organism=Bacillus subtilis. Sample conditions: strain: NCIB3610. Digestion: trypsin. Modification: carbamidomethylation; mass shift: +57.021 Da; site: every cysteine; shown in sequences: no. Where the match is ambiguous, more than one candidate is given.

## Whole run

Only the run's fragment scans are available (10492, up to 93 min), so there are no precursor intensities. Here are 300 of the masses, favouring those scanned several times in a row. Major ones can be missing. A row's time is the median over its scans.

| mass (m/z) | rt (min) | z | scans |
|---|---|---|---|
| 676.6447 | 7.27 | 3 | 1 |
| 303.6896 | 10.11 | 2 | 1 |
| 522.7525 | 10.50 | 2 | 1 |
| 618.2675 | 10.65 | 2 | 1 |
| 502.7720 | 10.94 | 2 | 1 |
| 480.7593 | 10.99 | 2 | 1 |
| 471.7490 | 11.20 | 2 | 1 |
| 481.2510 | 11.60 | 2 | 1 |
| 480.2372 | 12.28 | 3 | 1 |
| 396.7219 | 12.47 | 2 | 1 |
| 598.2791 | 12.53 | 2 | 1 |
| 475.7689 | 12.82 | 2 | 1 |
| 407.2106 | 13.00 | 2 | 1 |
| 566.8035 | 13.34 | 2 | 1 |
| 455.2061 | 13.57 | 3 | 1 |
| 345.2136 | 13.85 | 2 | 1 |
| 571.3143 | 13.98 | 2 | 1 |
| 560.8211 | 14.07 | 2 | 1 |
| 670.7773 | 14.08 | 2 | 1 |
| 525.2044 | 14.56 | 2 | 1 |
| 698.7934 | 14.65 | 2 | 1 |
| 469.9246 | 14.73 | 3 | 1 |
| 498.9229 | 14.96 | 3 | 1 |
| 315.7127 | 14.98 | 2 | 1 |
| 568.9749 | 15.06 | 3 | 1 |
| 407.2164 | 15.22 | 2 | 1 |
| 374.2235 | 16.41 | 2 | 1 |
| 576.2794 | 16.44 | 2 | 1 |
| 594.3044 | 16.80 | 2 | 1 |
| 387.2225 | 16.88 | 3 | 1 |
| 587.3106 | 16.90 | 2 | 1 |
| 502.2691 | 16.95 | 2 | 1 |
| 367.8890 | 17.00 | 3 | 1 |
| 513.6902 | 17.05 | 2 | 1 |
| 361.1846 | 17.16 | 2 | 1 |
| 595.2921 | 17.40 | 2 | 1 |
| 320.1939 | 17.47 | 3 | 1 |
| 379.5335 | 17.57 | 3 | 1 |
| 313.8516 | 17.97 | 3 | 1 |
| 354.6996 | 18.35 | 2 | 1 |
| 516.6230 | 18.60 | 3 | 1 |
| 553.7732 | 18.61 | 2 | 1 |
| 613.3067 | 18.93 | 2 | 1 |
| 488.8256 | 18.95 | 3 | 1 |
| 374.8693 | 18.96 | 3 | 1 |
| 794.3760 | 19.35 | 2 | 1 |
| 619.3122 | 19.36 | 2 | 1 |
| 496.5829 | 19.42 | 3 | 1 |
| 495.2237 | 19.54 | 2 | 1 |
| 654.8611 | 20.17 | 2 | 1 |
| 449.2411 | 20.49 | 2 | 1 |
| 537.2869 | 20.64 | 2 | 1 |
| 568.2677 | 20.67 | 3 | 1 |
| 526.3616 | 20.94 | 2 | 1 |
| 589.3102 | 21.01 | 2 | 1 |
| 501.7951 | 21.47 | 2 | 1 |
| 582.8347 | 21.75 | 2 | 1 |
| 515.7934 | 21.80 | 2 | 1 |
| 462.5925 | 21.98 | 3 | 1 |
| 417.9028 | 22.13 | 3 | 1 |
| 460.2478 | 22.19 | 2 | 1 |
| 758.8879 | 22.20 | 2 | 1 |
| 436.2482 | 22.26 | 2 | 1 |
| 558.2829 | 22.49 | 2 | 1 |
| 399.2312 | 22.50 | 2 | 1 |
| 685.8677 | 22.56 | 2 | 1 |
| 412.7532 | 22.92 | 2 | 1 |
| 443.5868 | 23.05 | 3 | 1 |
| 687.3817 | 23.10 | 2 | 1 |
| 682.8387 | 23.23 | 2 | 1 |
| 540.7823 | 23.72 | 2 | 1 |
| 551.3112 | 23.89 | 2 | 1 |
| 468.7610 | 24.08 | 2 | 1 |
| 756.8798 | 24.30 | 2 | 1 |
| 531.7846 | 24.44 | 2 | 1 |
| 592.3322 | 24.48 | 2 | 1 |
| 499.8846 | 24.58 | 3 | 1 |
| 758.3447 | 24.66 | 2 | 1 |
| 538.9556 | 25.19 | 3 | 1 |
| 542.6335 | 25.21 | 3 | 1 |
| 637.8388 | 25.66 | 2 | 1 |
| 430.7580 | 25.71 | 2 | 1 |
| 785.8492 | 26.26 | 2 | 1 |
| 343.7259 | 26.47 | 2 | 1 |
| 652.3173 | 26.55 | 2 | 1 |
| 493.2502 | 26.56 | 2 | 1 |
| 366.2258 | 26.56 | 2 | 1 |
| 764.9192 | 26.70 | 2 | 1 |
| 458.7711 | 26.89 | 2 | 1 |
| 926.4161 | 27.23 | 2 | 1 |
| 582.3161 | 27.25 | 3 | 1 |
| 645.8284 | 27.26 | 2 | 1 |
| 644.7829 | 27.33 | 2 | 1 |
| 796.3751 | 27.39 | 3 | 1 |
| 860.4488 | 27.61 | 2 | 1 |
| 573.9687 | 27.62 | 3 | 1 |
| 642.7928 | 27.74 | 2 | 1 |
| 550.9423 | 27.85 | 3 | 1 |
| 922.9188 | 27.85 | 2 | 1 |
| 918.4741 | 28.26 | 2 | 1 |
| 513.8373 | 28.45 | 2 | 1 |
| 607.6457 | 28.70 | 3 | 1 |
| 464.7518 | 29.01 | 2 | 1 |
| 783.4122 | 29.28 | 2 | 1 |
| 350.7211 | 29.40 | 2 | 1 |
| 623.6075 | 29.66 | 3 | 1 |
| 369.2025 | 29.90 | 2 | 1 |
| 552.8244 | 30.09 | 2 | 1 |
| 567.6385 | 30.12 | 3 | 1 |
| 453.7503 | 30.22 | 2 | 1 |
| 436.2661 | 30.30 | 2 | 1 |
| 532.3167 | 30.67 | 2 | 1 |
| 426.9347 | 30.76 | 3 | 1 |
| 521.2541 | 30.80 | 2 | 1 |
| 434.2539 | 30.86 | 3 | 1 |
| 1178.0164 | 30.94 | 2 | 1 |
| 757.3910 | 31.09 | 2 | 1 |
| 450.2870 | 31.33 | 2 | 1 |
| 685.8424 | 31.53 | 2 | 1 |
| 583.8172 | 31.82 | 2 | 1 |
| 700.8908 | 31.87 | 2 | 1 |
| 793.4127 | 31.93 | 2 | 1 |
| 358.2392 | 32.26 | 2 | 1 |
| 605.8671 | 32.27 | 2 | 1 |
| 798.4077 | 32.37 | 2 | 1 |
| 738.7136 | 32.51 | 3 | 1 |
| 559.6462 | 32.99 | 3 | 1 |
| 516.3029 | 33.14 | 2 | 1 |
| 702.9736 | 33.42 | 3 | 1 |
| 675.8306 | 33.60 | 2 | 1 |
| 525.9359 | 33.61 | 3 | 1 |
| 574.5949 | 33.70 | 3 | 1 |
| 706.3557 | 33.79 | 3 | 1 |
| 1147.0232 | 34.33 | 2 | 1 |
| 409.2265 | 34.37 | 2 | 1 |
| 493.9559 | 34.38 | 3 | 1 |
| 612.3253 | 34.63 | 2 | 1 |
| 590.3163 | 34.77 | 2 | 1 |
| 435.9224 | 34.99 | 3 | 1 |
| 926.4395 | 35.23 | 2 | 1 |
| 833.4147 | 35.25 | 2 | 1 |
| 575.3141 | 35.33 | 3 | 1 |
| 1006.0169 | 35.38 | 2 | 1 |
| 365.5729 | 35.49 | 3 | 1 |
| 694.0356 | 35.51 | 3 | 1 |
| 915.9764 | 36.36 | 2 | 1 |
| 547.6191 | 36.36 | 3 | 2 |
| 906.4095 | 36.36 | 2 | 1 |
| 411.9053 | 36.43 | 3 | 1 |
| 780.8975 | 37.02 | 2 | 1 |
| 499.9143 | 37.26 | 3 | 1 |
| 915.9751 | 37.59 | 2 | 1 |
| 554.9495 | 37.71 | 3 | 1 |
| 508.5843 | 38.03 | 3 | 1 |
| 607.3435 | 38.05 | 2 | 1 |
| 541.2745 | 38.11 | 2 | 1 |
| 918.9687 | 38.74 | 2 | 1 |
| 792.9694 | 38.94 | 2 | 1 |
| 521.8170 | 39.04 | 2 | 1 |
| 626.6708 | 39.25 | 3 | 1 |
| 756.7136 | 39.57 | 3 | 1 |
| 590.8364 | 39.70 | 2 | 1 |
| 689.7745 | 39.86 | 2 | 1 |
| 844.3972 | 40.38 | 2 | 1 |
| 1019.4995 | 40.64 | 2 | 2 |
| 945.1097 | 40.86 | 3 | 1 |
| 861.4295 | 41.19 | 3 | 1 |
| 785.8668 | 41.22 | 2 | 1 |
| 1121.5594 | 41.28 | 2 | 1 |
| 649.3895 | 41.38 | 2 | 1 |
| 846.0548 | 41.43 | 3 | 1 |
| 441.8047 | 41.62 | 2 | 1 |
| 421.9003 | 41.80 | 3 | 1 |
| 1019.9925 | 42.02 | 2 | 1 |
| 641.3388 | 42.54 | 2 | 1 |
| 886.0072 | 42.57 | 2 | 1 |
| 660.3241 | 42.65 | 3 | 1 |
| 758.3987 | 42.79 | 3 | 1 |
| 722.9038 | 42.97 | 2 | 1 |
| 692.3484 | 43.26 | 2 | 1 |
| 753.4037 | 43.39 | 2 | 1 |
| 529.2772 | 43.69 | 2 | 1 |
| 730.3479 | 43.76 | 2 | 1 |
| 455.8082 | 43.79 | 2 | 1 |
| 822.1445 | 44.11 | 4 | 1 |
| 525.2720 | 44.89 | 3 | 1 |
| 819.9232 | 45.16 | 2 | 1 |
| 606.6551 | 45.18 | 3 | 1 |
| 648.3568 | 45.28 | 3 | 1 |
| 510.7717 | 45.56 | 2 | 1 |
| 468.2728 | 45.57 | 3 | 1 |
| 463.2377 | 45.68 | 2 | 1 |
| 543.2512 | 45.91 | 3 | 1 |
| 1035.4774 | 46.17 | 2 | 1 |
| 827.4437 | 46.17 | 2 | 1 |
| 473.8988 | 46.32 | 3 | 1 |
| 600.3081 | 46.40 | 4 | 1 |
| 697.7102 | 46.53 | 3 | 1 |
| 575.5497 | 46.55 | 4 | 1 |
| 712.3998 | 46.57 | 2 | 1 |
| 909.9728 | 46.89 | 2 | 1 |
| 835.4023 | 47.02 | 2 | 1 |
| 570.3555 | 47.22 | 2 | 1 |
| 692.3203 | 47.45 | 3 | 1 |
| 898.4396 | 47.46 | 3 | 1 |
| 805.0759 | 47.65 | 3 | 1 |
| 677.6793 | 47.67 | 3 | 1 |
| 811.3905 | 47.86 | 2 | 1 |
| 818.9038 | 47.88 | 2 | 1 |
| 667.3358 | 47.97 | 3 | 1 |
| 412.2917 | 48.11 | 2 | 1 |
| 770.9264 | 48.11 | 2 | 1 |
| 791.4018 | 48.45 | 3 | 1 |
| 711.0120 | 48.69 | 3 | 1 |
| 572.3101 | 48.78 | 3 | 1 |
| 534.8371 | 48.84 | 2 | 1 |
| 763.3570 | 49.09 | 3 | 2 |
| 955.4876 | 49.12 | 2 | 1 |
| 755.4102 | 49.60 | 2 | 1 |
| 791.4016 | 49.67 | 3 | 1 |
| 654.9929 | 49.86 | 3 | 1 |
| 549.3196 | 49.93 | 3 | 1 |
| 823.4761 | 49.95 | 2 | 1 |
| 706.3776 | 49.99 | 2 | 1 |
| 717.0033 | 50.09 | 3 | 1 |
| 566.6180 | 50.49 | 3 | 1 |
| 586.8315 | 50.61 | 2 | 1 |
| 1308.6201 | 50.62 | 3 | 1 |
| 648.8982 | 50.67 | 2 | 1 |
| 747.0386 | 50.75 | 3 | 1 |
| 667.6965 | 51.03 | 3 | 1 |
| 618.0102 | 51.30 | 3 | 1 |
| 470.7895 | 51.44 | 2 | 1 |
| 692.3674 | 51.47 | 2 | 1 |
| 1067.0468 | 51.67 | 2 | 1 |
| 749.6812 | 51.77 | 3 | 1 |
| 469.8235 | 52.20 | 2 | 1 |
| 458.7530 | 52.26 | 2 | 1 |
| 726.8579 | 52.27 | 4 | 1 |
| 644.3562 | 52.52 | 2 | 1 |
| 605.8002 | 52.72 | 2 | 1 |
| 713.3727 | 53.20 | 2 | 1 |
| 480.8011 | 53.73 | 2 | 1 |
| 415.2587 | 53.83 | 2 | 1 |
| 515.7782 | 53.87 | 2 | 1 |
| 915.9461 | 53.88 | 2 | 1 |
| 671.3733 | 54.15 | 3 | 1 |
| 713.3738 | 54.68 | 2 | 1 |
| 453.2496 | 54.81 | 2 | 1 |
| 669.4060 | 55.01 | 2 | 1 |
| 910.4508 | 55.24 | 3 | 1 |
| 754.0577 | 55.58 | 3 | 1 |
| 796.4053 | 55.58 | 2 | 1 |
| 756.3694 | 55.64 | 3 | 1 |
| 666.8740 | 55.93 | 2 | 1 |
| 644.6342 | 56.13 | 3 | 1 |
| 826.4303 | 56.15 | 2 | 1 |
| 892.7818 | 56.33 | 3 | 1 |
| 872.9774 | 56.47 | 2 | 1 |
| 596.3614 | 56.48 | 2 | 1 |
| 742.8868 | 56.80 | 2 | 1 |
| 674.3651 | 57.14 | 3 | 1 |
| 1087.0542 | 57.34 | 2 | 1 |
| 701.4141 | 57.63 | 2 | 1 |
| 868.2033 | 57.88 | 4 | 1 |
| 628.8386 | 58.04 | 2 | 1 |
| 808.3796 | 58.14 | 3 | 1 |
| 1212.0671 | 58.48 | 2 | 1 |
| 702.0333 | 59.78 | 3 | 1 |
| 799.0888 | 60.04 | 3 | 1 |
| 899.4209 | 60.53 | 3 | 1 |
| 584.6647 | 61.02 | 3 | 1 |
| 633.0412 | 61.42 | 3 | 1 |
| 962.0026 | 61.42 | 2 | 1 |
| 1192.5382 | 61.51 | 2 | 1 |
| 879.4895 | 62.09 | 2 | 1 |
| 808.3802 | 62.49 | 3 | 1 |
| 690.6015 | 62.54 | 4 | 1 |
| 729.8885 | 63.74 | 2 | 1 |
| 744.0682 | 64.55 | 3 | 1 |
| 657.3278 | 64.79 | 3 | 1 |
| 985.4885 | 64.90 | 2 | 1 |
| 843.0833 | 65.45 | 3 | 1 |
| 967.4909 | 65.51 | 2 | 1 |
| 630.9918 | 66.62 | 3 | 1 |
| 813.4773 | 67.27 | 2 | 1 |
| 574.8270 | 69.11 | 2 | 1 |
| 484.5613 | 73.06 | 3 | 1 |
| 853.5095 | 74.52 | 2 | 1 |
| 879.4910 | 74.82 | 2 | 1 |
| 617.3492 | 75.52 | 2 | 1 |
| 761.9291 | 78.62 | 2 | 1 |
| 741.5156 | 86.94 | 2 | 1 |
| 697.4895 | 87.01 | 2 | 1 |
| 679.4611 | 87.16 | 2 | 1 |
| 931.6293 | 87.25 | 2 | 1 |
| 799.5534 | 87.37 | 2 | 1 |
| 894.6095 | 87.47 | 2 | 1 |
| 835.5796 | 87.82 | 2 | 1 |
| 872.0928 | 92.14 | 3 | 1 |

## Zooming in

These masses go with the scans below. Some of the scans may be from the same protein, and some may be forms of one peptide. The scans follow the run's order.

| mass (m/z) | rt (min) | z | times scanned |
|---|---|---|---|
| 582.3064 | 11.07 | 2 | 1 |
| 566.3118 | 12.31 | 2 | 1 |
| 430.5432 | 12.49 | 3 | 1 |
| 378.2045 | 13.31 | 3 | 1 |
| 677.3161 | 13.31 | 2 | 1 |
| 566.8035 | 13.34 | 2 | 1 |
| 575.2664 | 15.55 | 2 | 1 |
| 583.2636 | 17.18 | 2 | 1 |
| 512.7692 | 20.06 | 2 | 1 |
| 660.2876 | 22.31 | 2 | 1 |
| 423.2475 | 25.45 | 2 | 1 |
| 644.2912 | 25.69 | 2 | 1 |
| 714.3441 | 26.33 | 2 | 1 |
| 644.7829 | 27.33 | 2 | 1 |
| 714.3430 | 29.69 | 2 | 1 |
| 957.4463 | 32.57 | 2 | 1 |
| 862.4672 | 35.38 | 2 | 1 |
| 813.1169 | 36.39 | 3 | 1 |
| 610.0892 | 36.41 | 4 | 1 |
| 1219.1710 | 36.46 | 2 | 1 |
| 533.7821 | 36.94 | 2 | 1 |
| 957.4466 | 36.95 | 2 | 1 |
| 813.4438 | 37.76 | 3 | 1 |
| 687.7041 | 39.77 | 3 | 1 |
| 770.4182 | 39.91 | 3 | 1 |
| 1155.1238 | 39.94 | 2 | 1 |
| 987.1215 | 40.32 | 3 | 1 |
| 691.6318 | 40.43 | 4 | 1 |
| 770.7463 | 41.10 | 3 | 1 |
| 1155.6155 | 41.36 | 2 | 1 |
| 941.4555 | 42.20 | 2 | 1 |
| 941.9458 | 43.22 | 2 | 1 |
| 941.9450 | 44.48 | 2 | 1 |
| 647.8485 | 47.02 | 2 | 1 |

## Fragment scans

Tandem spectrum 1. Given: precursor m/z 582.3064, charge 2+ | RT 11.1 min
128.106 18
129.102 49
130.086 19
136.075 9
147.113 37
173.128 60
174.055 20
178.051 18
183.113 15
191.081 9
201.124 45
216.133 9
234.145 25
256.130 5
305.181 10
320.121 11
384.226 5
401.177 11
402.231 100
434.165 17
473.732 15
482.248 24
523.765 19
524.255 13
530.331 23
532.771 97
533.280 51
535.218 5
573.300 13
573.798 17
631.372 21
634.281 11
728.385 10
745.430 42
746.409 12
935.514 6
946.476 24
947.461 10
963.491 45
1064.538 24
Rank 1: VTW[+31.9898]NTKPASK - 90%
Protein: tRNA nuclease WapA (wapA, Q07833)
Peaks accounted for:
y1-H2O 129.102
y1-NH3 130.086
y1 147.113
a2 173.128
b2-H2O 183.113
b2 201.124
y2-H2O 216.133
y2 234.145
PAS internal 256.130
y3 305.181
y4-H2O 384.226
b3-H2O 401.177
y4 402.231
TW[+31.9898]N internal 434.165
y8-NH3^2 473.732
y8^2 482.248
y9-H2O^2 523.765
y9-NH3^2 524.255
y5 530.331
y9^2 532.771
TW[+31.9898]NT internal 535.218
precursor-H2O^2 573.300
precursor-NH3^2 573.798
y6 631.372
b5 634.281
y8 963.491
y9 1064.538

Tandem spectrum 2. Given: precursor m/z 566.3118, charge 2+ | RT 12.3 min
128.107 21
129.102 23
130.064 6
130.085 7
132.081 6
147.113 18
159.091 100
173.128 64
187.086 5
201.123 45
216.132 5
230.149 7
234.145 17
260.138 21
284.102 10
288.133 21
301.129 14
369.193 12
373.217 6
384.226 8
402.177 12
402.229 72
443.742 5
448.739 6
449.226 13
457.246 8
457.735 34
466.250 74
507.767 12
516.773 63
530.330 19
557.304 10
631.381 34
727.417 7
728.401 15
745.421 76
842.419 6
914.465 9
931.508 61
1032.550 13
Relative to scan 1, the neutral mass is about 31.99 Da lighter. Shared peaks include that scan's b2, y1, y2, y4, y5 and y6. Shifted by that mass, divided by the ion's charge: that scan's y8 to 931.508, y8^2 to 466.250, y9 to 1032.550, y9^2 to 516.773.
Rank 1: VTWNTKPASK - 99%
Protein: tRNA nuclease WapA (wapA, Q07833)
Peaks accounted for:
y1-H2O 129.102
y1-NH3 130.085
y1 147.113
immonium W 159.091
a2 173.128
b2 201.123
y2-H2O 216.132
TK internal 230.149
y2 234.145
TW-CO internal 260.138
TW internal 288.133
WN internal 301.129
b3-H2O 369.193
y7^2 373.217
y4-H2O 384.226
TWN internal 402.177
y4 402.229
y8-H2O^2 457.246
y8-NH3^2 457.735
y8^2 466.250
y9-H2O^2 507.767
y9^2 516.773
y5 530.330
precursor-H2O^2 557.304
y6 631.381
y7-H2O 727.417
y7-NH3 728.401
y7 745.421
y8-NH3 914.465
y8 931.508
y9 1032.550

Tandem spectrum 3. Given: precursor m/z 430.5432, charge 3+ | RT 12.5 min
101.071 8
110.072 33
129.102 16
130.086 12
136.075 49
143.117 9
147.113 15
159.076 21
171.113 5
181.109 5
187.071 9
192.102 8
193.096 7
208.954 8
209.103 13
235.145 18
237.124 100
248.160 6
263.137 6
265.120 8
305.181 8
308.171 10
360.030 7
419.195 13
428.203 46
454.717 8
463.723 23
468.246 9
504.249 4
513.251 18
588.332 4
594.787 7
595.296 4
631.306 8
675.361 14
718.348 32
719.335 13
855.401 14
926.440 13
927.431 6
Rank 1: TYVAHSYYGTK - 99%
Protein: tRNA nuclease WapA (wapA, Q07833)
Peaks accounted for:
immonium H 110.072
y1-H2O 129.102
y1-NH3 130.086
immonium Y 136.075
VA-CO internal 143.117
y1 147.113
GT internal 159.076
VA internal 171.113
AH-CO internal 181.109
AH internal 209.103
YV-CO internal 235.145
a2 237.124
y2 248.160
YV internal 263.137
b2 265.120
y3 305.181
VAH internal 308.171
y7-H2O^2 419.195
y7^2 428.203
y8-H2O^2 454.717
y8^2 463.723
y4 468.246
y9-H2O^2 504.249
y9^2 513.251
y10^2 594.787
y5 631.306
y6 718.348
y7 855.401
y8 926.440

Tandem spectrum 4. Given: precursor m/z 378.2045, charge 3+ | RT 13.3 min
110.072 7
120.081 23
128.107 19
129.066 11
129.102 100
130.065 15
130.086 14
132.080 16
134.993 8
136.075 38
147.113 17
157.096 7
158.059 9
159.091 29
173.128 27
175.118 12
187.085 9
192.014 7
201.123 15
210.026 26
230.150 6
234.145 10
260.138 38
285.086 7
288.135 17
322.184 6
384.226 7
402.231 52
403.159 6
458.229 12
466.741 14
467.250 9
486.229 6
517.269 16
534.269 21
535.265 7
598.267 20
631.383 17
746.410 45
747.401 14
Against scan 2, the neutral mass is about 0.98 Da heavier. Recurring here: scan 2's b2, y1, y2, y4 and y6. Shifted by that mass, divided by the ion's charge: that scan's y7 to 746.410, y8^2 to 466.741, y9^2 to 517.269.
Rank 1: VTWN[+0.9840]TKPASK - 99%
Protein: tRNA nuclease WapA (wapA, Q07833)
Peaks accounted for:
y1-H2O 129.102
y1-NH3 130.086
y1 147.113
immonium W 159.091
a2 173.128
b2 201.123
y2 234.145
y4-H2O 384.226
y4 402.231
TWN[+0.9840] internal 403.159
y8-NH3^2 458.229
y8^2 466.741
y9^2 517.269
y6 631.383
y7 746.410

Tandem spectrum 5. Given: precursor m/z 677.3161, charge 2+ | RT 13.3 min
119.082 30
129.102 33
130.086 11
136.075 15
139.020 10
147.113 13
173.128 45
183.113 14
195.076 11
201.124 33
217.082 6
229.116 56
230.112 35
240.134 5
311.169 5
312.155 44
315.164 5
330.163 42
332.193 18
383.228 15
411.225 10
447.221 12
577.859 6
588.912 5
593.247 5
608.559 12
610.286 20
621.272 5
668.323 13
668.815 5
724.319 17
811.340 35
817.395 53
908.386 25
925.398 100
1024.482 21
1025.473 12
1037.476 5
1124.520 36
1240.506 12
Rank 1: LDTVNSNYDNAK - 99%
Protein: tRNA nuclease WapA (wapA, Q07833)
Peaks accounted for:
y1-H2O 129.102
y1-NH3 130.086
immonium Y 136.075
y1 147.113
a2 201.124
DT internal 217.082
b2 229.116
b3-H2O 312.155
y3-NH3 315.164
b3 330.163
y3 332.193
b4-H2O 411.225
y4 447.221
y5-NH3 593.247
y5 610.286
precursor-H2O^2 668.323
precursor-NH3^2 668.815
y6 724.319
y8-NH3 908.386
y8 925.398
y9 1024.482

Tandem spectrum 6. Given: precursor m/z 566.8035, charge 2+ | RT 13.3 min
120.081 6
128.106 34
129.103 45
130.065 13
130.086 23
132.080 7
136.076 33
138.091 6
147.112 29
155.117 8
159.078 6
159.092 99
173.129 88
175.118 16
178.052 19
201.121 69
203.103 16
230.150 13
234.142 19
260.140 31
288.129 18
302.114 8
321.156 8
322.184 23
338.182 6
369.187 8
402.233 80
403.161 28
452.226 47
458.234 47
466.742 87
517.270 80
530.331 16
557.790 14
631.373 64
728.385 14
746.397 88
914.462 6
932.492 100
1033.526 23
Same neutral mass as scan 4, in a different charge state and at about the same time. The peaks in common include that scan's b2, y1, y2, y4, y6, y7, y8^2 and y9^2.
Rank 1: VTWN[+0.9840]TKPASK - 99%
Protein: tRNA nuclease WapA (wapA, Q07833)
Peaks accounted for:
y1-H2O 129.103
y1-NH3 130.086
y1 147.112
immonium W 159.092
a2 173.129
b2 201.121
TK internal 230.150
y2 234.142
WN[+0.9840] internal 302.114
b3-H2O 369.187
y4 402.233
TWN[+0.9840] internal 403.161
y8-NH3^2 458.234
y8^2 466.742
y9^2 517.270
y5 530.331
precursor-H2O^2 557.790
y6 631.373
y7-H2O 728.385
y7 746.397
y8-H2O 914.462
y8 932.492
y9 1033.526

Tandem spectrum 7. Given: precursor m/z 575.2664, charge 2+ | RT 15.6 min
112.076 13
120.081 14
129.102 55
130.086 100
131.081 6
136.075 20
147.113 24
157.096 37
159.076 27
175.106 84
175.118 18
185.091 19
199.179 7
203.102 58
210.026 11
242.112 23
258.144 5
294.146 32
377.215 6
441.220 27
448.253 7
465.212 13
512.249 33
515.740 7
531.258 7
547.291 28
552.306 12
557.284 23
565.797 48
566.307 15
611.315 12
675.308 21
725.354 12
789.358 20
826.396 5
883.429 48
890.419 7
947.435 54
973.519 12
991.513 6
Rank 1: TTGTNYAFM[+15.9949]K - 99%
Protein: tRNA nuclease WapA (wapA, Q07833)
Peaks accounted for:
immonium F 120.081
y1-H2O 129.102
y1-NH3 130.086
TG-CO internal 131.081
immonium Y 136.075
y1 147.113
TG internal 159.076
a2 175.106
b2-H2O 185.091
b2 203.102
b3-H2O 242.112
y2 294.146
y3-CH4SO 377.215
y3 441.220
y4-CH4SO 448.253
y8-H2O^2 465.212
y4 512.249
y9-H2O^2 515.740
y5-CH4SO 611.315
y5 675.308
y6 789.358
y8-CH4SO 883.429
y7 890.419
y8 947.435

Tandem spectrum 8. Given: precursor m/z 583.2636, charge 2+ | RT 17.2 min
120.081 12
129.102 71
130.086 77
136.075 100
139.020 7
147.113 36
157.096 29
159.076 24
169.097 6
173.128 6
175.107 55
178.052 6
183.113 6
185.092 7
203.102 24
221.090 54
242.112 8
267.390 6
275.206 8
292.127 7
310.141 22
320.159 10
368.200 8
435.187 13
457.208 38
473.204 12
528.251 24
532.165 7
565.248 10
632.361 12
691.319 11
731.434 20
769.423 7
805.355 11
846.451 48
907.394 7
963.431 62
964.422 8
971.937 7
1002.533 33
Against scan 7, the neutral mass is about 15.99 Da heavier. The peaks in common include that scan's b2 and y1. Shifted by that mass: scan 7's y2 to 310.141, y3 to 457.208, y4 to 528.251, y5 to 691.319, y6 to 805.355.
Rank 1: TTGTNYAFM[+31.9898]K - 90%
Protein: tRNA nuclease WapA (wapA, Q07833)
Peaks accounted for:
immonium F 120.081
y1-H2O 129.102
y1-NH3 130.086
immonium Y 136.075
y1 147.113
TG internal 159.076
a2 175.107
b2-H2O 185.092
b2 203.102
b3-H2O 242.112
y2 310.141
y3 457.208
y8-H2O^2 473.204
y4 528.251
y5 691.319
y6 805.355
y8 963.431

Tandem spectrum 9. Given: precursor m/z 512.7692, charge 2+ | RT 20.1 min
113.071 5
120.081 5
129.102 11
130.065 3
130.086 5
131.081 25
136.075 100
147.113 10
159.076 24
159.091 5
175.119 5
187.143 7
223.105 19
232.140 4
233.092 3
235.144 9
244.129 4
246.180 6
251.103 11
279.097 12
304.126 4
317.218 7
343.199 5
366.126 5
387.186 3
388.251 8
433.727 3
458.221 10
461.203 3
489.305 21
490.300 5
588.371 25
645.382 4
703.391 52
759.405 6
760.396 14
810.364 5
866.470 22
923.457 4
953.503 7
Rank 1: ASYDVTAAVK - 99%
Protein: tRNA nuclease WapA (wapA, Q07833)
Peaks accounted for:
y1-H2O 129.102
y1-NH3 130.086
a2 131.081
immonium Y 136.075
y1 147.113
b2 159.076
SY-CO internal 223.105
SY-H2O internal 233.092
TAA internal 244.129
y2 246.180
SY internal 251.103
YD internal 279.097
b3-H2O 304.126
y3 317.218
y7-H2O^2 343.199
SYD internal 366.126
DVTA internal 387.186
y4 388.251
y8^2 433.727
y5 489.305
y6 588.371
y7 703.391
y8 866.470
y9 953.503

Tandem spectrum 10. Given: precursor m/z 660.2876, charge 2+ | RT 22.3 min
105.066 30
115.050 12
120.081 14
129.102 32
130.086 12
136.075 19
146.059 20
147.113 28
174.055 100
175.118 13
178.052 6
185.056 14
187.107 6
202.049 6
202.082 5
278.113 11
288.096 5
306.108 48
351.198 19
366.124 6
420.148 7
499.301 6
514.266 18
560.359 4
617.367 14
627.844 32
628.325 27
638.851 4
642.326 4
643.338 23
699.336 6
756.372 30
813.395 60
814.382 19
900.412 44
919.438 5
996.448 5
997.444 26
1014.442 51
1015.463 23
Rank 1: SW[+31.9898]NSGGANYGFK - 90%
Protein: tRNA nuclease WapA (wapA, Q07833)
Peaks accounted for:
GG internal 115.050
immonium F 120.081
y1-H2O 129.102
y1-NH3 130.086
immonium Y 136.075
y1 147.113
NS internal 202.082
a2 278.113
b2-H2O 288.096
b2 306.108
y3 351.198
b3 420.148
y4 514.266
y6 699.336
y7 756.372
y8 813.395
y9 900.412
y10-H2O 996.448
y10-NH3 997.444

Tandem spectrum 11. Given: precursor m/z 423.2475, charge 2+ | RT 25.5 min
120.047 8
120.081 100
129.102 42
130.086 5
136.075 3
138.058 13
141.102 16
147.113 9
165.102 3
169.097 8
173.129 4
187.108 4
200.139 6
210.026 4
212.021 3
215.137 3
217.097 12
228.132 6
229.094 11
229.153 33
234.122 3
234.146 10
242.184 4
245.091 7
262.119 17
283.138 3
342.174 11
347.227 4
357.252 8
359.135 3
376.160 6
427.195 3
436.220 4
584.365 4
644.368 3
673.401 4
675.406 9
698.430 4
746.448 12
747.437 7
Rank 1: FNNLKPI - 95%
Protein: tRNA nuclease WapA (wapA, Q07833)
Peaks accounted for:
immonium F 120.081
NN internal 229.094
y2 229.153
a2 234.122
b2-NH3 245.091
b2 262.119
y3 357.252
b3-NH3 359.135
b3 376.160
y6 698.430

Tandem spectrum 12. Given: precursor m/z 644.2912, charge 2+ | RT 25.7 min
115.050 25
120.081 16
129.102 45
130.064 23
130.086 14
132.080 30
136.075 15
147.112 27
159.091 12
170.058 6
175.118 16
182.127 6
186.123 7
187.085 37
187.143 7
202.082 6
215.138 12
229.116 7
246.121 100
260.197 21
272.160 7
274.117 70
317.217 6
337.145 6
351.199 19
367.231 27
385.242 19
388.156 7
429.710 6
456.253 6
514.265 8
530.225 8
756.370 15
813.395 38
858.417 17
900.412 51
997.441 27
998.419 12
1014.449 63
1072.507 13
Compared with scan 10, this peptide measures about 31.99 Da lighter. Shared peaks include that scan's y1, y3, y4, y7, y8 and y9. Shifted by that mass: scan 10's b2 to 274.117, b3 to 388.156.
Rank 1: SWNSGGANYGFK - 99%
Protein: tRNA nuclease WapA (wapA, Q07833)
Peaks accounted for:
GG internal 115.050
immonium F 120.081
y1-H2O 129.102
y1-NH3 130.086
immonium Y 136.075
y1 147.112
immonium W 159.091
NS internal 202.082
a2 246.121
b2 274.117
y3 351.199
b3 388.156
y4 514.265
y7 756.370
y8 813.395
y9 900.412
y10-NH3 997.441
y10 1014.449

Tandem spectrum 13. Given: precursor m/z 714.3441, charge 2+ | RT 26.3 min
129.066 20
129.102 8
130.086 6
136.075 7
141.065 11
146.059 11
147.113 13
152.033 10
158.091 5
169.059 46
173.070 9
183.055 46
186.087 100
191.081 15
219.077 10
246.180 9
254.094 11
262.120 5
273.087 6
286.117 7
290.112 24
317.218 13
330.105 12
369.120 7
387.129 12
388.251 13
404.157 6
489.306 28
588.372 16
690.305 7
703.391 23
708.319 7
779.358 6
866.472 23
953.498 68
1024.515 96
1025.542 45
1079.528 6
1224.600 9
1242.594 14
Compared with scan 9, this peptide measures about 403.15 Da heavier. Shared peaks include scan 9's y2, y3, y4, y5, y6, y7, y8 and y9.
Rank 1: GQW[+31.9898]ASYDVTAAVK - 90%
Protein: tRNA nuclease WapA (wapA, Q07833)
Peaks accounted for:
y1-H2O 129.102
y1-NH3 130.086
immonium Y 136.075
y1 147.113
a2 158.091
b2-NH3 169.059
b2 186.087
y2 246.180
W[+31.9898]A-CO internal 262.120
W[+31.9898]A internal 290.112
y3 317.218
b3-NH3 387.129
y4 388.251
b3 404.157
y5 489.306
y6 588.372
y7 703.391
y8 866.472
y9 953.498
y10 1024.515
y11-H2O 1224.600
y11 1242.594

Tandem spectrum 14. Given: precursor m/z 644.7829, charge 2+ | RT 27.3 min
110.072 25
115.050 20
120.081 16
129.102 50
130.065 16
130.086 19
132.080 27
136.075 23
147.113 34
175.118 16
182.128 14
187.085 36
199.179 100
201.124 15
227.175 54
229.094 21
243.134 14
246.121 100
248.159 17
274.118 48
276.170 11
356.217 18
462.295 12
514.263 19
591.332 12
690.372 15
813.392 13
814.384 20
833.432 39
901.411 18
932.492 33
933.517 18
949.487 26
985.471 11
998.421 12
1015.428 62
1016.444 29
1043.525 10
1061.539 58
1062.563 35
Against scan 12, the neutral mass is about 0.98 Da heavier. The peaks in common include scan 12's b2, y1 and y4. Moved by the same mass: scan 12's y8 to 814.384, y9 to 901.411, y10 to 1015.428.
Rank 1: SWNSGGAN[+0.9840]YGFK - 80%
Protein: tRNA nuclease WapA (wapA, Q07833), if the peptide is right
Peaks accounted for:
immonium F 120.081
y1-H2O 129.102
y1-NH3 130.086
immonium Y 136.075
y1 147.113
a2 246.121
b2 274.118
y2-H2O 276.170
y4 514.263
y8 814.384
y9 901.411
y10-NH3 998.421
y10 1015.428

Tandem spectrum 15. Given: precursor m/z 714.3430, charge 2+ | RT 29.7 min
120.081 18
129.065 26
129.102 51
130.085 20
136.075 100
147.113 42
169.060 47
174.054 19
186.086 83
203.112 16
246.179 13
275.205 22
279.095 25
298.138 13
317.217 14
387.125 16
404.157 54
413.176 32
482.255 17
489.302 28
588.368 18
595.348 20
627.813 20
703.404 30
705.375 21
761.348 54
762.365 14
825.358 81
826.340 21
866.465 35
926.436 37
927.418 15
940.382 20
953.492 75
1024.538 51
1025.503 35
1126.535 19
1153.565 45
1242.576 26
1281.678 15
Same precursor as scan 13, but 3 min later. Shared peaks include that scan's y2, y3, y5, y6, y7, y8, y9 and y11.
Rank 1: GQW[+31.9898]ASYDVTAAVK - 90%
Protein: tRNA nuclease WapA (wapA, Q07833)
Peaks accounted for:
y1-H2O 129.102
y1-NH3 130.085
immonium Y 136.075
y1 147.113
b2-NH3 169.060
b2 186.086
y2 246.179
YD internal 279.095
y3 317.217
b3-NH3 387.125
b3 404.157
y5 489.302
y6 588.368
y7 703.404
y8 866.465
y9 953.492
y10 1024.538
y11 1242.576

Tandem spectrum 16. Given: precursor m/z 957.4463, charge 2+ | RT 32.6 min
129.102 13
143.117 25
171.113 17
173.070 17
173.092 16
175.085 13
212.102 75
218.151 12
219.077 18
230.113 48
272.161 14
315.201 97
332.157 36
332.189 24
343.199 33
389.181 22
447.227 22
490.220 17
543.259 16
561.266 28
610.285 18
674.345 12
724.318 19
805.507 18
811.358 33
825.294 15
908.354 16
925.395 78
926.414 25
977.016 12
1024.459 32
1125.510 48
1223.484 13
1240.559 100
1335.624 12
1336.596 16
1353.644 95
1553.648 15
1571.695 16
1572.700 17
Against scan 5, this peptide measures about 560.26 Da heavier. Recurring here: scan 5's y3, y4, y5, y6, y8 and y9.
Rank 1: ATGLW[+31.9898]LDTVNSNYDNAK - 90%
Protein: tRNA nuclease WapA (wapA, Q07833)
Peaks accounted for:
y1-H2O 129.102
GL-CO internal 143.117
GL internal 171.113
b2 173.092
b3-H2O 212.102
y2 218.151
b3 230.113
TGL internal 272.161
a4 315.201
LW[+31.9898] internal 332.157
y3 332.189
b4 343.199
GLW[+31.9898] internal 389.181
y4 447.227
b5-H2O 543.259
b5 561.266
y5 610.285
b6 674.345
y6 724.318
y7 811.358
y8 925.395
y9 1024.459
y10 1125.510
y11 1240.559
y12-H2O 1335.624
y12-NH3 1336.596
y12 1353.644
y13 1571.695
y13 isotope 1572.700

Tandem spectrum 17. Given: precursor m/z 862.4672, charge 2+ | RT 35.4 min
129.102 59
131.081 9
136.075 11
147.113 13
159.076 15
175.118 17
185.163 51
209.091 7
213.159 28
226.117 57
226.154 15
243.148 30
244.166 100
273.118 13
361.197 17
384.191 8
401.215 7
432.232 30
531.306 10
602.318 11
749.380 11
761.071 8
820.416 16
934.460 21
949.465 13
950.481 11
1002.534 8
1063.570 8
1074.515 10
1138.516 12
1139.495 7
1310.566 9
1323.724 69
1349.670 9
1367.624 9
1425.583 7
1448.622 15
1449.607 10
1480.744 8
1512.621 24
Rank 1: SANKPYIEVTYTIPK - 90%
Protein: tRNA nuclease WapA (wapA, Q07833)
Peaks accounted for:
y1-H2O 129.102
a2 131.081
immonium Y 136.075
y1 147.113
b2 159.076
y2-H2O 226.154
y2 244.166
b3 273.118
b4-NH3 384.191
b4 401.215
PYIEV internal 602.318
b9 1002.534
y11 1323.724
b12-H2O 1349.670
b13 1480.744

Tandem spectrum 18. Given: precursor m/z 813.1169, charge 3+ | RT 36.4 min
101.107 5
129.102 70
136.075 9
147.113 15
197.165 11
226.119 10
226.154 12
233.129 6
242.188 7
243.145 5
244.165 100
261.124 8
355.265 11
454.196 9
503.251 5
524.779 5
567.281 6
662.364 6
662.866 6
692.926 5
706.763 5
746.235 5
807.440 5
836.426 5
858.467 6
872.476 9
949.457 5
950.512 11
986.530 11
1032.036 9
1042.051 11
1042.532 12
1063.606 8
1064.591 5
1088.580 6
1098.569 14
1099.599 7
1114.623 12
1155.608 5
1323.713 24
Relative to scan 17, this peptide measures about 713.41 Da heavier. Shared peaks include scan 17's y1, y2 and y11. Moved by the same mass: scan 17's b2 to 872.476 (b9 here), b3 to 986.530 (b10 here), b4 to 1114.623 (b11 here).
Rank 1: KLISSANSANKPYIEVTYTIPK - 90%
Protein: tRNA nuclease WapA (wapA, Q07833)
Peaks accounted for:
a1 101.107
y1-H2O 129.102
immonium Y 136.075
y1 147.113
y2-H2O 226.154
PY-CO internal 233.129
b2 242.188
NK internal 243.145
y2 244.165
PY internal 261.124
b3 355.265
PYIE internal 503.251
y11^2 662.364
y11^2 isotope 662.866
precursor-NH3^3 807.440
b16^2 858.467
b9 872.476
y8 950.512
b10 986.530
b19-H2O^2 1032.036
y19^2 1042.051
y9 1063.606
b20-H2O^2 1088.580
y20^2 1098.569
b11 1114.623
y11 1323.713

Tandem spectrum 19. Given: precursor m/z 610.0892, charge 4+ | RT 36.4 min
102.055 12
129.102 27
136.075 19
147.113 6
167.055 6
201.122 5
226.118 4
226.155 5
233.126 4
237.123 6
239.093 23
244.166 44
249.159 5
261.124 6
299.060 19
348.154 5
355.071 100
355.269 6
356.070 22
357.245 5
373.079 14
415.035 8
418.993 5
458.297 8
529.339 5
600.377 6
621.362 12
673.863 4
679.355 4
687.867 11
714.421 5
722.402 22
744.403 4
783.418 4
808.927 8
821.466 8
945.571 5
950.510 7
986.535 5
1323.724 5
Same neutral mass as scan 18, at another charge and at about the same time. The peaks in common include scan 18's b3, b10, y1, y2, y8 and y11.
Rank 1: KLISSANSANKPYIEVTYTIPK - 99%
Protein: tRNA nuclease WapA (wapA, Q07833)
Peaks accounted for:
immonium E 102.055
y1-H2O 129.102
immonium Y 136.075
y1 147.113
IS internal 201.122
y2-H2O 226.155
PY-CO internal 233.126
y2 244.166
PY internal 261.124
b3 355.269
y3 357.245
y4 458.297
b5 529.339
b6 600.377
y5 621.362
b13-NH3^2 679.355
b13^2 687.867
b7 714.421
y6 722.402
b14^2 744.403
y13^2 783.418
b15^2 808.927
y7 821.466
y8 950.510
b10 986.535
y11 1323.724

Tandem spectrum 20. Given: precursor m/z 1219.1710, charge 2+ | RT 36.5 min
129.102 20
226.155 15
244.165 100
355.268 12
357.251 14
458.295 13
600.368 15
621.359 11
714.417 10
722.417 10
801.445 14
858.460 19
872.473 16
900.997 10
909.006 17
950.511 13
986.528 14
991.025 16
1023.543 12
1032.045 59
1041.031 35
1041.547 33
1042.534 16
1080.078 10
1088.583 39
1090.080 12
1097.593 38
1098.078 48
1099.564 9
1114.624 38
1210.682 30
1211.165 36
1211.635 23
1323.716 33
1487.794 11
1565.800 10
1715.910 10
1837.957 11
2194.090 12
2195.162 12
Same neutral mass as scan 19, in a different charge state and at about the same time. Recurring here: that scan's b10, y2, y3, y4, y5, y6, y8 and y11.
Rank 1: KLISSANSANKPYIEVTYTIPK - 99%
Protein: tRNA nuclease WapA (wapA, Q07833)
Peaks accounted for:
y1-H2O 129.102
y2-H2O 226.155
y2 244.165
b3 355.268
y3 357.251
y4 458.295
b6 600.368
y5 621.359
b7 714.417
y6 722.417
b8 801.445
b16^2 858.460
b9 872.473
b17^2 909.006
y8 950.511
b10 986.528
b19-H2O^2 1032.045
b19^2 1041.031
b20-H2O^2 1088.583
y20-NH3^2 1090.080
b20^2 1097.593
b11 1114.624
y11 1323.716
b14 1487.794
b16 1715.910
y16 1837.957

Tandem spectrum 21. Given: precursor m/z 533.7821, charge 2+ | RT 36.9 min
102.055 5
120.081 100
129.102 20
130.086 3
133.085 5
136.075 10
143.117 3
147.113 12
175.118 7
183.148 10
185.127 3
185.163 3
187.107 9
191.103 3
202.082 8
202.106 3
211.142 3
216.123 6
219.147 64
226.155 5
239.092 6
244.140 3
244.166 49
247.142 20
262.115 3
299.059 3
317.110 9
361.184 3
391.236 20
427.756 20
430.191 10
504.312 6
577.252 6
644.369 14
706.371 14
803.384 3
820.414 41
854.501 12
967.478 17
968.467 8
Rank 1: VFNSDIFPK - 99%
Protein: Disulfide bond formation protein D (bdbD, O32218)
Peaks accounted for:
immonium F 120.081
y1-H2O 129.102
y1-NH3 130.086
y1 147.113
NS internal 202.082
a2 219.147
y2-H2O 226.155
y2 244.166
b2 247.142
FN internal 262.115
NSD internal 317.110
b3 361.184
y3 391.236
NSDI internal 430.191
y4 504.312
y6 706.371
y7-NH3 803.384
y7 820.414
y8 967.478

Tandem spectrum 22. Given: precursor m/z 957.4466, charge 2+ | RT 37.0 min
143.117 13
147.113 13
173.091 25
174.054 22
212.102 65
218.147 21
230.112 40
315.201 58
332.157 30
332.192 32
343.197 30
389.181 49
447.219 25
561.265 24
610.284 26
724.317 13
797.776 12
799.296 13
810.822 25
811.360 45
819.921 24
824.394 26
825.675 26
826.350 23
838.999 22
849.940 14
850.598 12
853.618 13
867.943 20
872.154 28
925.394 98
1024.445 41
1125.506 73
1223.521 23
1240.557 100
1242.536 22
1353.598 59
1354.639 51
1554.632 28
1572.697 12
Same precursor as scan 16, but 4 min later. Shared peaks include that scan's y3, y4, y5, y6, y7, y8, y10 and y11.
Rank 1: ATGLW[+31.9898]LDTVNSNYDNAK - 90%
Protein: tRNA nuclease WapA (wapA, Q07833)
Peaks accounted for:
y1 147.113
b2 173.091
b3-H2O 212.102
y2 218.147
b3 230.112
a4 315.201
LW[+31.9898] internal 332.157
y3 332.192
b4 343.197
GLW[+31.9898] internal 389.181
y4 447.219
b5 561.265
y5 610.284
y6 724.317
y7 811.360
y8 925.394
y10 1125.506
y11-NH3 1223.521
y11 1240.557

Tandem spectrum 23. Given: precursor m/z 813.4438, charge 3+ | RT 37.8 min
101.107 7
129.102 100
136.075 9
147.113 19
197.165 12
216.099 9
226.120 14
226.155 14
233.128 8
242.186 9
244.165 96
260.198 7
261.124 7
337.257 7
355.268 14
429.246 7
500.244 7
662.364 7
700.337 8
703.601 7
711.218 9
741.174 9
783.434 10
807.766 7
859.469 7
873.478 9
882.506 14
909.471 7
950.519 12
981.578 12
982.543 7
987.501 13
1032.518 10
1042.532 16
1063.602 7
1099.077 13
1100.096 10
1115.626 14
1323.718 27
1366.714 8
Against scan 18, this peptide measures about 0.98 Da heavier. Shared peaks include scan 18's b2, b3, y1, y2, y8, y9, y11 and y11^2. Moved by the same mass, divided by the ion's charge: scan 18's b10 to 987.501, y19^2 to 1042.532, y20^2 to 1099.077.
Rank 1: KLISSAN[+0.9840]SANKPYIEVTYTIPK - 55%; alternatively KLISSANSAN[+0.9840]KPYIEVTYTIPK - 30%
Protein: tRNA nuclease WapA (wapA, Q07833)
Peaks accounted for under the best match:
a1 101.107
y1-H2O 129.102
immonium Y 136.075
y1 147.113
y2-H2O 226.155
PY-CO internal 233.128
b2 242.186
y2 244.165
PY internal 261.124
b3-H2O 337.257
b3 355.268
y11^2 662.364
y13^2 783.434
precursor-NH3^3 807.766
y8 950.519
b10 987.501
y19^2 1042.532
y9 1063.602
y20^2 1099.077
y11 1323.718

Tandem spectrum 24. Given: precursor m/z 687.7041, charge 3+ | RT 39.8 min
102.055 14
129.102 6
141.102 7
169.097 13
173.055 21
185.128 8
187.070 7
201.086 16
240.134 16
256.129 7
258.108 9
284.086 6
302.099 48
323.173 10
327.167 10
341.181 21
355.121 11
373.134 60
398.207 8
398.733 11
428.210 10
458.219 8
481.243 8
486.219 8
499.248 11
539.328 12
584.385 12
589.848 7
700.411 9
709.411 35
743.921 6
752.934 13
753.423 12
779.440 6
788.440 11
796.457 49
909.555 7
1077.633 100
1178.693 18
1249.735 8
Rank 1: DGEAIASPAATPALPDIARPK - 99%
Protein: tRNA nuclease WapA (wapA, Q07833)
Peaks accounted for:
immonium E 102.055
y1-H2O 129.102
PA-CO internal 141.102
PA internal 169.097
b2 173.055
AI internal 185.128
GE internal 187.070
EA internal 201.086
PAA internal 240.134
ASP internal 256.129
GEA internal 258.108
b3-H2O 284.086
b3 302.099
ASPA internal 327.167
PAAT internal 341.181
b4-H2O 355.121
b4 373.134
y7^2 398.733
b5 486.219
y10^2 539.328
y5 584.385
y11^2 589.848
y14-H2O^2 700.411
y14^2 709.411
y15-H2O^2 743.921
y15^2 752.934
y7-NH3 779.440
y16^2 788.440
y7 796.457
y8 909.555
y10 1077.633
y11 1178.693
y12 1249.735

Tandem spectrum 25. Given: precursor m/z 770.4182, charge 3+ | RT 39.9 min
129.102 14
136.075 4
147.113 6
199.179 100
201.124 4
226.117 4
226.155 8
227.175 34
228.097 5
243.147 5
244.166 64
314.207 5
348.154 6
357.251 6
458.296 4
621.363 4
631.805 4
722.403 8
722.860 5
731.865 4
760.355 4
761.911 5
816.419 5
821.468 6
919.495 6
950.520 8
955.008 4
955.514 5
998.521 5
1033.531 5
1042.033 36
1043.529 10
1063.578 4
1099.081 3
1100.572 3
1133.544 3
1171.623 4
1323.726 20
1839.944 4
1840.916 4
Compared with scan 20, this peptide measures about 128.09 Da lighter. The peaks in common include that scan's y2, y3, y4, y5, y6, y8 and y11. Shifted by that mass, divided by the ion's charge: that scan's b3 to 227.175 (b2 here), b20^2 to 1033.531 (b19^2 here).
Rank 1: LISSANSANKPYIEVTYTIPK - 99%
Protein: tRNA nuclease WapA (wapA, Q07833)
Peaks accounted for:
y1-H2O 129.102
immonium Y 136.075
y1 147.113
a2 199.179
IS internal 201.124
y2-H2O 226.155
b2 227.175
NK internal 243.147
y2 244.166
b3 314.207
y3 357.251
y4 458.296
y5 621.363
y6 722.403
y7 821.468
y16^2 919.495
y8 950.520
y17^2 955.008
y17^2 isotope 955.514
y18^2 998.521
b19^2 1033.531
y19^2 1042.033
y11 1323.726

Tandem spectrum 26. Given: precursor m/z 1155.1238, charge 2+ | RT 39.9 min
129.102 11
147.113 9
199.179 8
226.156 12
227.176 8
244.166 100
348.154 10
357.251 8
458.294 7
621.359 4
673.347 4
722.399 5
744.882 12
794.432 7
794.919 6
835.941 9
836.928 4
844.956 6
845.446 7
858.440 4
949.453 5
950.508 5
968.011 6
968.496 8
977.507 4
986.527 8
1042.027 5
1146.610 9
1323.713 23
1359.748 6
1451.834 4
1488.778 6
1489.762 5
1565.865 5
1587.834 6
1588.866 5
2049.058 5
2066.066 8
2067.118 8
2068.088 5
The same neutral mass as scan 25, at another charge and at about the same time. The peaks in common include scan 25's y2, y3, y4, y5, y6, y8, y11 and y19^2.
Rank 1: LISSANSANKPYIEVTYTIPK - 99%
Protein: tRNA nuclease WapA (wapA, Q07833)
Peaks accounted for:
y1-H2O 129.102
y1 147.113
a2 199.179
y2-H2O 226.156
b2 227.176
y2 244.166
y3 357.251
y4 458.294
y5 621.359
b7 673.347
y6 722.399
b14^2 744.882
b15^2 794.432
b16-H2O^2 835.941
b16^2 844.956
b9 858.440
y8 950.508
b18-H2O^2 968.011
b18-NH3^2 968.496
b10 986.527
y19^2 1042.027
precursor-NH3^2 1146.610
y11 1323.713
b13 1359.748
y12 1451.834
b14 1488.778
y13 1565.865
b15 1587.834
b19-NH3 2049.058
b19 2066.066

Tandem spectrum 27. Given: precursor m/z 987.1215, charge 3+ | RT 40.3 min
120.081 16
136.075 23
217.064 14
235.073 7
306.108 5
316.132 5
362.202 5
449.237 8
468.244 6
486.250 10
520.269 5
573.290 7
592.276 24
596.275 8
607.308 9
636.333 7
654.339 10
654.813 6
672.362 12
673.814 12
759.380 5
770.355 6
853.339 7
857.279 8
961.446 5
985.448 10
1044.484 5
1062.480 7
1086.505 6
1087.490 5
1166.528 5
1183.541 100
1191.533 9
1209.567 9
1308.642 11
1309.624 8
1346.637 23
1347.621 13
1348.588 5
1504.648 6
Rank 1: PSTSLSVSSDTFVM[+15.9949]SAYPTTNYSASSQK - 99%
Protein: tRNA nuclease WapA (wapA, Q07833)
Peaks accounted for:
immonium F 120.081
immonium Y 136.075
M[+15.9949]S-H2O internal 217.064
M[+15.9949]S internal 235.073
y3 362.202
y4 449.237
b5-H2O 468.244
b5 486.250
y5 520.269
b6 573.290
y11^2 592.276
y6 607.308
b7-H2O 654.339
b7 672.362
y12^2 673.814
b8 759.380
y7 770.355
b10 961.446
y9 985.448
b11-H2O 1044.484
b11 1062.480
y10 1086.505
y11-NH3 1166.528
y11 1183.541
b12-H2O 1191.533
b12 1209.567
b13 1308.642
y12 1346.637

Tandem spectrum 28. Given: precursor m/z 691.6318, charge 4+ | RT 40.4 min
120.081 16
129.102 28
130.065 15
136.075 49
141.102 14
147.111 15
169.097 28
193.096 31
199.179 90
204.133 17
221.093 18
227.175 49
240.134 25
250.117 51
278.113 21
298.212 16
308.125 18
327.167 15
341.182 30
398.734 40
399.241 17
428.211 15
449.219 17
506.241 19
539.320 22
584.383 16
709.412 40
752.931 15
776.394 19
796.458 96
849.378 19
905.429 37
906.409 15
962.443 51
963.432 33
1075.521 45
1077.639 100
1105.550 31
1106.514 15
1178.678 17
Against scan 24, this peptide measures about 702.41 Da heavier. The peaks in common include scan 24's y5, y7, y7^2, y10, y10^2, y11, y14^2 and y15^2. Moved by the same mass: that scan's b4 to 1075.521 (b10 here).
Rank 1: IIAYNKDGEAIASPAATPALPDIARPK - 90%
Protein: tRNA nuclease WapA (wapA, Q07833)
Peaks accounted for:
y1-H2O 129.102
immonium Y 136.075
PA-CO internal 141.102
y1 147.111
PA internal 169.097
a2 199.179
b2 227.175
PAA internal 240.134
YN-CO internal 250.117
YN internal 278.113
b3 298.212
PAAT internal 341.182
y7^2 398.734
y10^2 539.320
y5 584.383
y14^2 709.412
y15^2 752.931
y7 796.458
b10 1075.521
y10 1077.639
y11 1178.678

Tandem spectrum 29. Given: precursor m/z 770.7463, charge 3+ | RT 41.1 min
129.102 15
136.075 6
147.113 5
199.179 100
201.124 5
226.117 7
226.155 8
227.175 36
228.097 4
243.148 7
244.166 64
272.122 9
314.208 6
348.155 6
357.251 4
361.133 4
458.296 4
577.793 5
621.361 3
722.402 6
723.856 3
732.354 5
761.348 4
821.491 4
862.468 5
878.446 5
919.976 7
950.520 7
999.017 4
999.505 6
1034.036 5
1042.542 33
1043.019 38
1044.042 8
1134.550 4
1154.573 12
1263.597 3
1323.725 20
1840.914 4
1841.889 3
Against scan 26, the neutral mass is about 0.98 Da heavier. Shared peaks include that scan's y1, y2, y3, y4, y5, y6, y8 and y11. Moved by the same mass, divided by the ion's charge: that scan's y19^2 to 1042.542.
Rank 1: LISSAN[+0.9840]SANKPYIEVTYTIPK - 95%
Protein: tRNA nuclease WapA (wapA, Q07833)
Peaks accounted for:
y1-H2O 129.102
immonium Y 136.075
y1 147.113
a2 199.179
IS internal 201.124
y2-H2O 226.155
b2 227.175
y2 244.166
b3 314.208
y3 357.251
y4 458.296
y5 621.361
y6 722.402
y15^2 862.468
y16^2 919.976
y8 950.520
y18^2 999.017
b19^2 1034.036
y19^2 1042.542
y11 1323.725

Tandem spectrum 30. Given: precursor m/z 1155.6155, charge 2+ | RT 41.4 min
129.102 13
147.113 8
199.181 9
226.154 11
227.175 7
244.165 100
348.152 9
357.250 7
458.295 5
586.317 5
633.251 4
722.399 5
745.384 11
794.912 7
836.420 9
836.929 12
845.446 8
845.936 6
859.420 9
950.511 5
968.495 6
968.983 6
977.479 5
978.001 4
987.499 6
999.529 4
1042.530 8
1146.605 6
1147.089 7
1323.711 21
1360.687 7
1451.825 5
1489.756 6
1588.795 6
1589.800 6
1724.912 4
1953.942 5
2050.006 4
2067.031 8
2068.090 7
The same neutral mass as scan 29, in a different charge state and at about the same time. A modification may sit on another residue here, which would move the fragments between the two sites. The peaks in common include scan 29's y1, y2, y3, y4, y6, y8, y11 and y19^2.
Rank 1: LISSANSAN[+0.9840]KPYIEVTYTIPK - 95%
Protein: tRNA nuclease WapA (wapA, Q07833)
Peaks accounted for:
y1-H2O 129.102
y1 147.113
a2 199.181
y2-H2O 226.154
b2 227.175
y2 244.165
y3 357.250
y4 458.295
b6 586.317
y6 722.399
b14^2 745.384
b15^2 794.912
b16-H2O^2 836.420
b16-NH3^2 836.929
b16^2 845.446
b9 859.420
y8 950.511
b18-H2O^2 968.495
b18-NH3^2 968.983
b18^2 977.479
b10 987.499
y19^2 1042.530
precursor-H2O^2 1146.605
precursor-NH3^2 1147.089
y11 1323.711
b13 1360.687
y12 1451.825
b14 1489.756
b15 1588.795
b15 isotope 1589.800
y15 1724.912
b18 1953.942
b19-NH3 2050.006
b19 2067.031

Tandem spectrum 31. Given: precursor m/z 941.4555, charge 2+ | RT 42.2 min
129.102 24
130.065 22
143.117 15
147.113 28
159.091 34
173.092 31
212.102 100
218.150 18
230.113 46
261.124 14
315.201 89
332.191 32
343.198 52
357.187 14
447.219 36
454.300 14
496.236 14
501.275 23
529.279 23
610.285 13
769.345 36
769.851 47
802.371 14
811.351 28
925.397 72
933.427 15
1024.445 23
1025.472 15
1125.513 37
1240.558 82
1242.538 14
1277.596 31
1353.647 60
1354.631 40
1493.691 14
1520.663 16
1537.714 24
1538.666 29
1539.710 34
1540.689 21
Relative to scan 16, the neutral mass is about 31.98 Da lighter. The peaks in common include scan 16's y3, y4, y5, y7, y8, y10, y11 and y12. Moved by the same mass: scan 16's b5 to 529.279, y13 to 1539.710.
Rank 1: ATGLWLDTVNSNYDNAK - 99%
Protein: tRNA nuclease WapA (wapA, Q07833)
Peaks accounted for:
y1-H2O 129.102
y1 147.113
immonium W 159.091
b2 173.092
b3-H2O 212.102
y2 218.150
b3 230.113
a4 315.201
y3 332.191
b4 343.198
y4 447.219
b5 529.279
y5 610.285
y7 811.351
y8 925.397
y10 1125.513
y11 1240.558
y12 1353.647
y13 1539.710

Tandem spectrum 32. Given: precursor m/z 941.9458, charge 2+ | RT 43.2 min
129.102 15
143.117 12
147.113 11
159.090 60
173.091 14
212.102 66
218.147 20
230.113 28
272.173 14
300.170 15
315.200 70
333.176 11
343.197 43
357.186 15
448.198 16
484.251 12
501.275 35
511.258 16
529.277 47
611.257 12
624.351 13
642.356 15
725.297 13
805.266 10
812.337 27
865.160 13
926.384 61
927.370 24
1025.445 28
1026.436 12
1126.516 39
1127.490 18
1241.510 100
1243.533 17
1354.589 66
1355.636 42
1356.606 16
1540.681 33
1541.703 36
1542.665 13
Relative to scan 31, the neutral mass is about 0.98 Da heavier. Recurring here: that scan's b2, b3, b4, b5, y1 and y2. Moved by the same mass: that scan's y3 to 333.176, y4 to 448.198, y5 to 611.257, y7 to 812.337, y8 to 926.384.
Rank 1: ATGLWLDTVNSNYDN[+0.9840]AK - 99%
Protein: tRNA nuclease WapA (wapA, Q07833)
Peaks accounted for:
y1-H2O 129.102
y1 147.113
immonium W 159.090
b2 173.091
b3-H2O 212.102
y2 218.147
b3 230.113
LW-CO internal 272.173
LW internal 300.170
a4 315.200
y3 333.176
b4 343.197
y4 448.198
a5 501.275
b5-H2O 511.258
b5 529.277
y5 611.257
b6-H2O 624.351
b6 642.356
y6 725.297
y7 812.337
y8 926.384
y9 1025.445
y10 1126.516
y11 1241.510
y12 1354.589
y13 1540.681

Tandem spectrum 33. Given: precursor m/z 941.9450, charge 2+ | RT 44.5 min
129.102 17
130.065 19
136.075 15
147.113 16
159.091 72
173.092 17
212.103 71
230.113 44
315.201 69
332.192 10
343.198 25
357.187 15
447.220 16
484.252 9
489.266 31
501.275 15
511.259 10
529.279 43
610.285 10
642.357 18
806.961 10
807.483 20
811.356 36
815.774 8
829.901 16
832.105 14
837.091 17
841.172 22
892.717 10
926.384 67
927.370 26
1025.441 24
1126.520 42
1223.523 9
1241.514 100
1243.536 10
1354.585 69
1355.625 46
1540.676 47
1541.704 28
The same precursor as scan 32. A modification may sit on another residue here, which would move the fragments between the two sites. Shared peaks include scan 32's b5, b6, y1, y8, y9, y10, y11 and y13.
Rank 1: ATGLWLDTVN[+0.9840]SNYDNAK - 98%
Protein: tRNA nuclease WapA (wapA, Q07833)
Peaks accounted for:
y1-H2O 129.102
immonium Y 136.075
y1 147.113
immonium W 159.091
b2 173.092
b3-H2O 212.103
b3 230.113
a4 315.201
y3 332.192
b4 343.198
y4 447.220
b5-H2O 511.259
b5 529.279
y5 610.285
b6 642.357
y7 811.356
y8 926.384
y9 1025.441
y10 1126.520
y11-H2O 1223.523
y11 1241.514
y13 1540.676

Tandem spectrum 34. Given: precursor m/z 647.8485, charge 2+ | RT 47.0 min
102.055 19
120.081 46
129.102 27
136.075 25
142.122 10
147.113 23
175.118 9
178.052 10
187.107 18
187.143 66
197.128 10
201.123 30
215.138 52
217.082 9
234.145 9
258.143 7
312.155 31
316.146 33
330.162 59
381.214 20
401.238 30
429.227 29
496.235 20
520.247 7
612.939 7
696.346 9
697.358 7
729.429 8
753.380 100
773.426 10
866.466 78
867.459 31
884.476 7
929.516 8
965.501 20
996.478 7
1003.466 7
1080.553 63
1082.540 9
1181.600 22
Rank 1: ITDVLGSIDFSK - 99%
Protein: SPbeta prophage-derived uncharacterized protein YopQ (yopQ, O34448)
Peaks accounted for:
immonium F 120.081
y1-H2O 129.102
y1 147.113
a2 187.143
b2-H2O 197.128
SI internal 201.123
b2 215.138
TD internal 217.082
y2 234.145
LGS internal 258.143
b3-H2O 312.155
b3 330.162
y3 381.214
a4 401.238
b4 429.227
y4 496.235
y6 696.346
y7 753.380
y8 866.466
y10 1080.553
y11 1181.600

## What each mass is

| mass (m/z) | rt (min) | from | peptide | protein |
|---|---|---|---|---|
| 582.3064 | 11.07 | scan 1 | VTW[+31.9898]NTKPASK | wapA |
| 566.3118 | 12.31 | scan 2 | VTWNTKPASK | wapA |
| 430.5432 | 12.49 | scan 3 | TYVAHSYYGTK | wapA |
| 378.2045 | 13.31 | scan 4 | VTWN[+0.9840]TKPASK | wapA |
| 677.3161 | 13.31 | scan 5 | LDTVNSNYDNAK | wapA |
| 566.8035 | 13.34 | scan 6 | VTWN[+0.9840]TKPASK | wapA |
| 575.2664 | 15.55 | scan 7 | TTGTNYAFM[+15.9949]K | wapA |
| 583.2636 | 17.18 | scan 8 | TTGTNYAFM[+31.9898]K | wapA |
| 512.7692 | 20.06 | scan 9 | ASYDVTAAVK | wapA |
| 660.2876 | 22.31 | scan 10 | SW[+31.9898]NSGGANYGFK | wapA |
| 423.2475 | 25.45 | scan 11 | FNNLKPI | wapA |
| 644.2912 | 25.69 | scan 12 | SWNSGGANYGFK | wapA |
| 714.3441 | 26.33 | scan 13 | GQW[+31.9898]ASYDVTAAVK | wapA |
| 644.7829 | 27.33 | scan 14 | SWNSGGAN[+0.9840]YGFK (uncertain) | wapA, if the peptide is right |
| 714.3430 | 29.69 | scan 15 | GQW[+31.9898]ASYDVTAAVK | wapA |
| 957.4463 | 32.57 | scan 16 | ATGLW[+31.9898]LDTVNSNYDNAK | wapA |
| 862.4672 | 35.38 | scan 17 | SANKPYIEVTYTIPK | wapA |
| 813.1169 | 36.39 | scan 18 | KLISSANSANKPYIEVTYTIPK | wapA |
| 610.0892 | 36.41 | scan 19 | KLISSANSANKPYIEVTYTIPK | wapA |
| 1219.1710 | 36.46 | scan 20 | KLISSANSANKPYIEVTYTIPK | wapA |
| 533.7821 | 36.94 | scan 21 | VFNSDIFPK | bdbD |
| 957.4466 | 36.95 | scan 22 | ATGLW[+31.9898]LDTVNSNYDNAK | wapA |
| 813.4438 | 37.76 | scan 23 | KLISSAN[+0.9840]SANKPYIEVTYTIPK (site uncertain) | wapA |
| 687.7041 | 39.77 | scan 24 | DGEAIASPAATPALPDIARPK | wapA |
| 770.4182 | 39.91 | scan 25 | LISSANSANKPYIEVTYTIPK | wapA |
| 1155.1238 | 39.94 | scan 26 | LISSANSANKPYIEVTYTIPK | wapA |
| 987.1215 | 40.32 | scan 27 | PSTSLSVSSDTFVM[+15.9949]SAYPTTNYSASSQK | wapA |
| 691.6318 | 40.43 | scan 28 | IIAYNKDGEAIASPAATPALPDIARPK | wapA |
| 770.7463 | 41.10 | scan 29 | LISSAN[+0.9840]SANKPYIEVTYTIPK | wapA |
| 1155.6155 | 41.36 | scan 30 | LISSANSAN[+0.9840]KPYIEVTYTIPK | wapA |
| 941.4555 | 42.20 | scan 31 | ATGLWLDTVNSNYDNAK | wapA |
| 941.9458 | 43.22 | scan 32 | ATGLWLDTVNSNYDN[+0.9840]AK | wapA |
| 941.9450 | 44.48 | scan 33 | ATGLWLDTVN[+0.9840]SNYDNAK | wapA |
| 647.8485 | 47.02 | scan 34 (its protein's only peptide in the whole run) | ITDVLGSIDFSK | yopQ (rests on one peptide) |

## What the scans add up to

- Scans 1, 2, 3, 4, 5, 6, 7, 8, 9, 10, 11, 12, 13, 15, 16, 17, 18, 19, 20, 22, 23, 24, 25, 26, 27, 28, 29, 30, 31, 32 and 33: 15 peptides of tRNA nuclease WapA (wapA, Q07833). These scans cover residues 311-338, 356-372, 384-421, 431-455, 468-489 and 728-754 of its 2334 residues. Scan 14 may belong here too.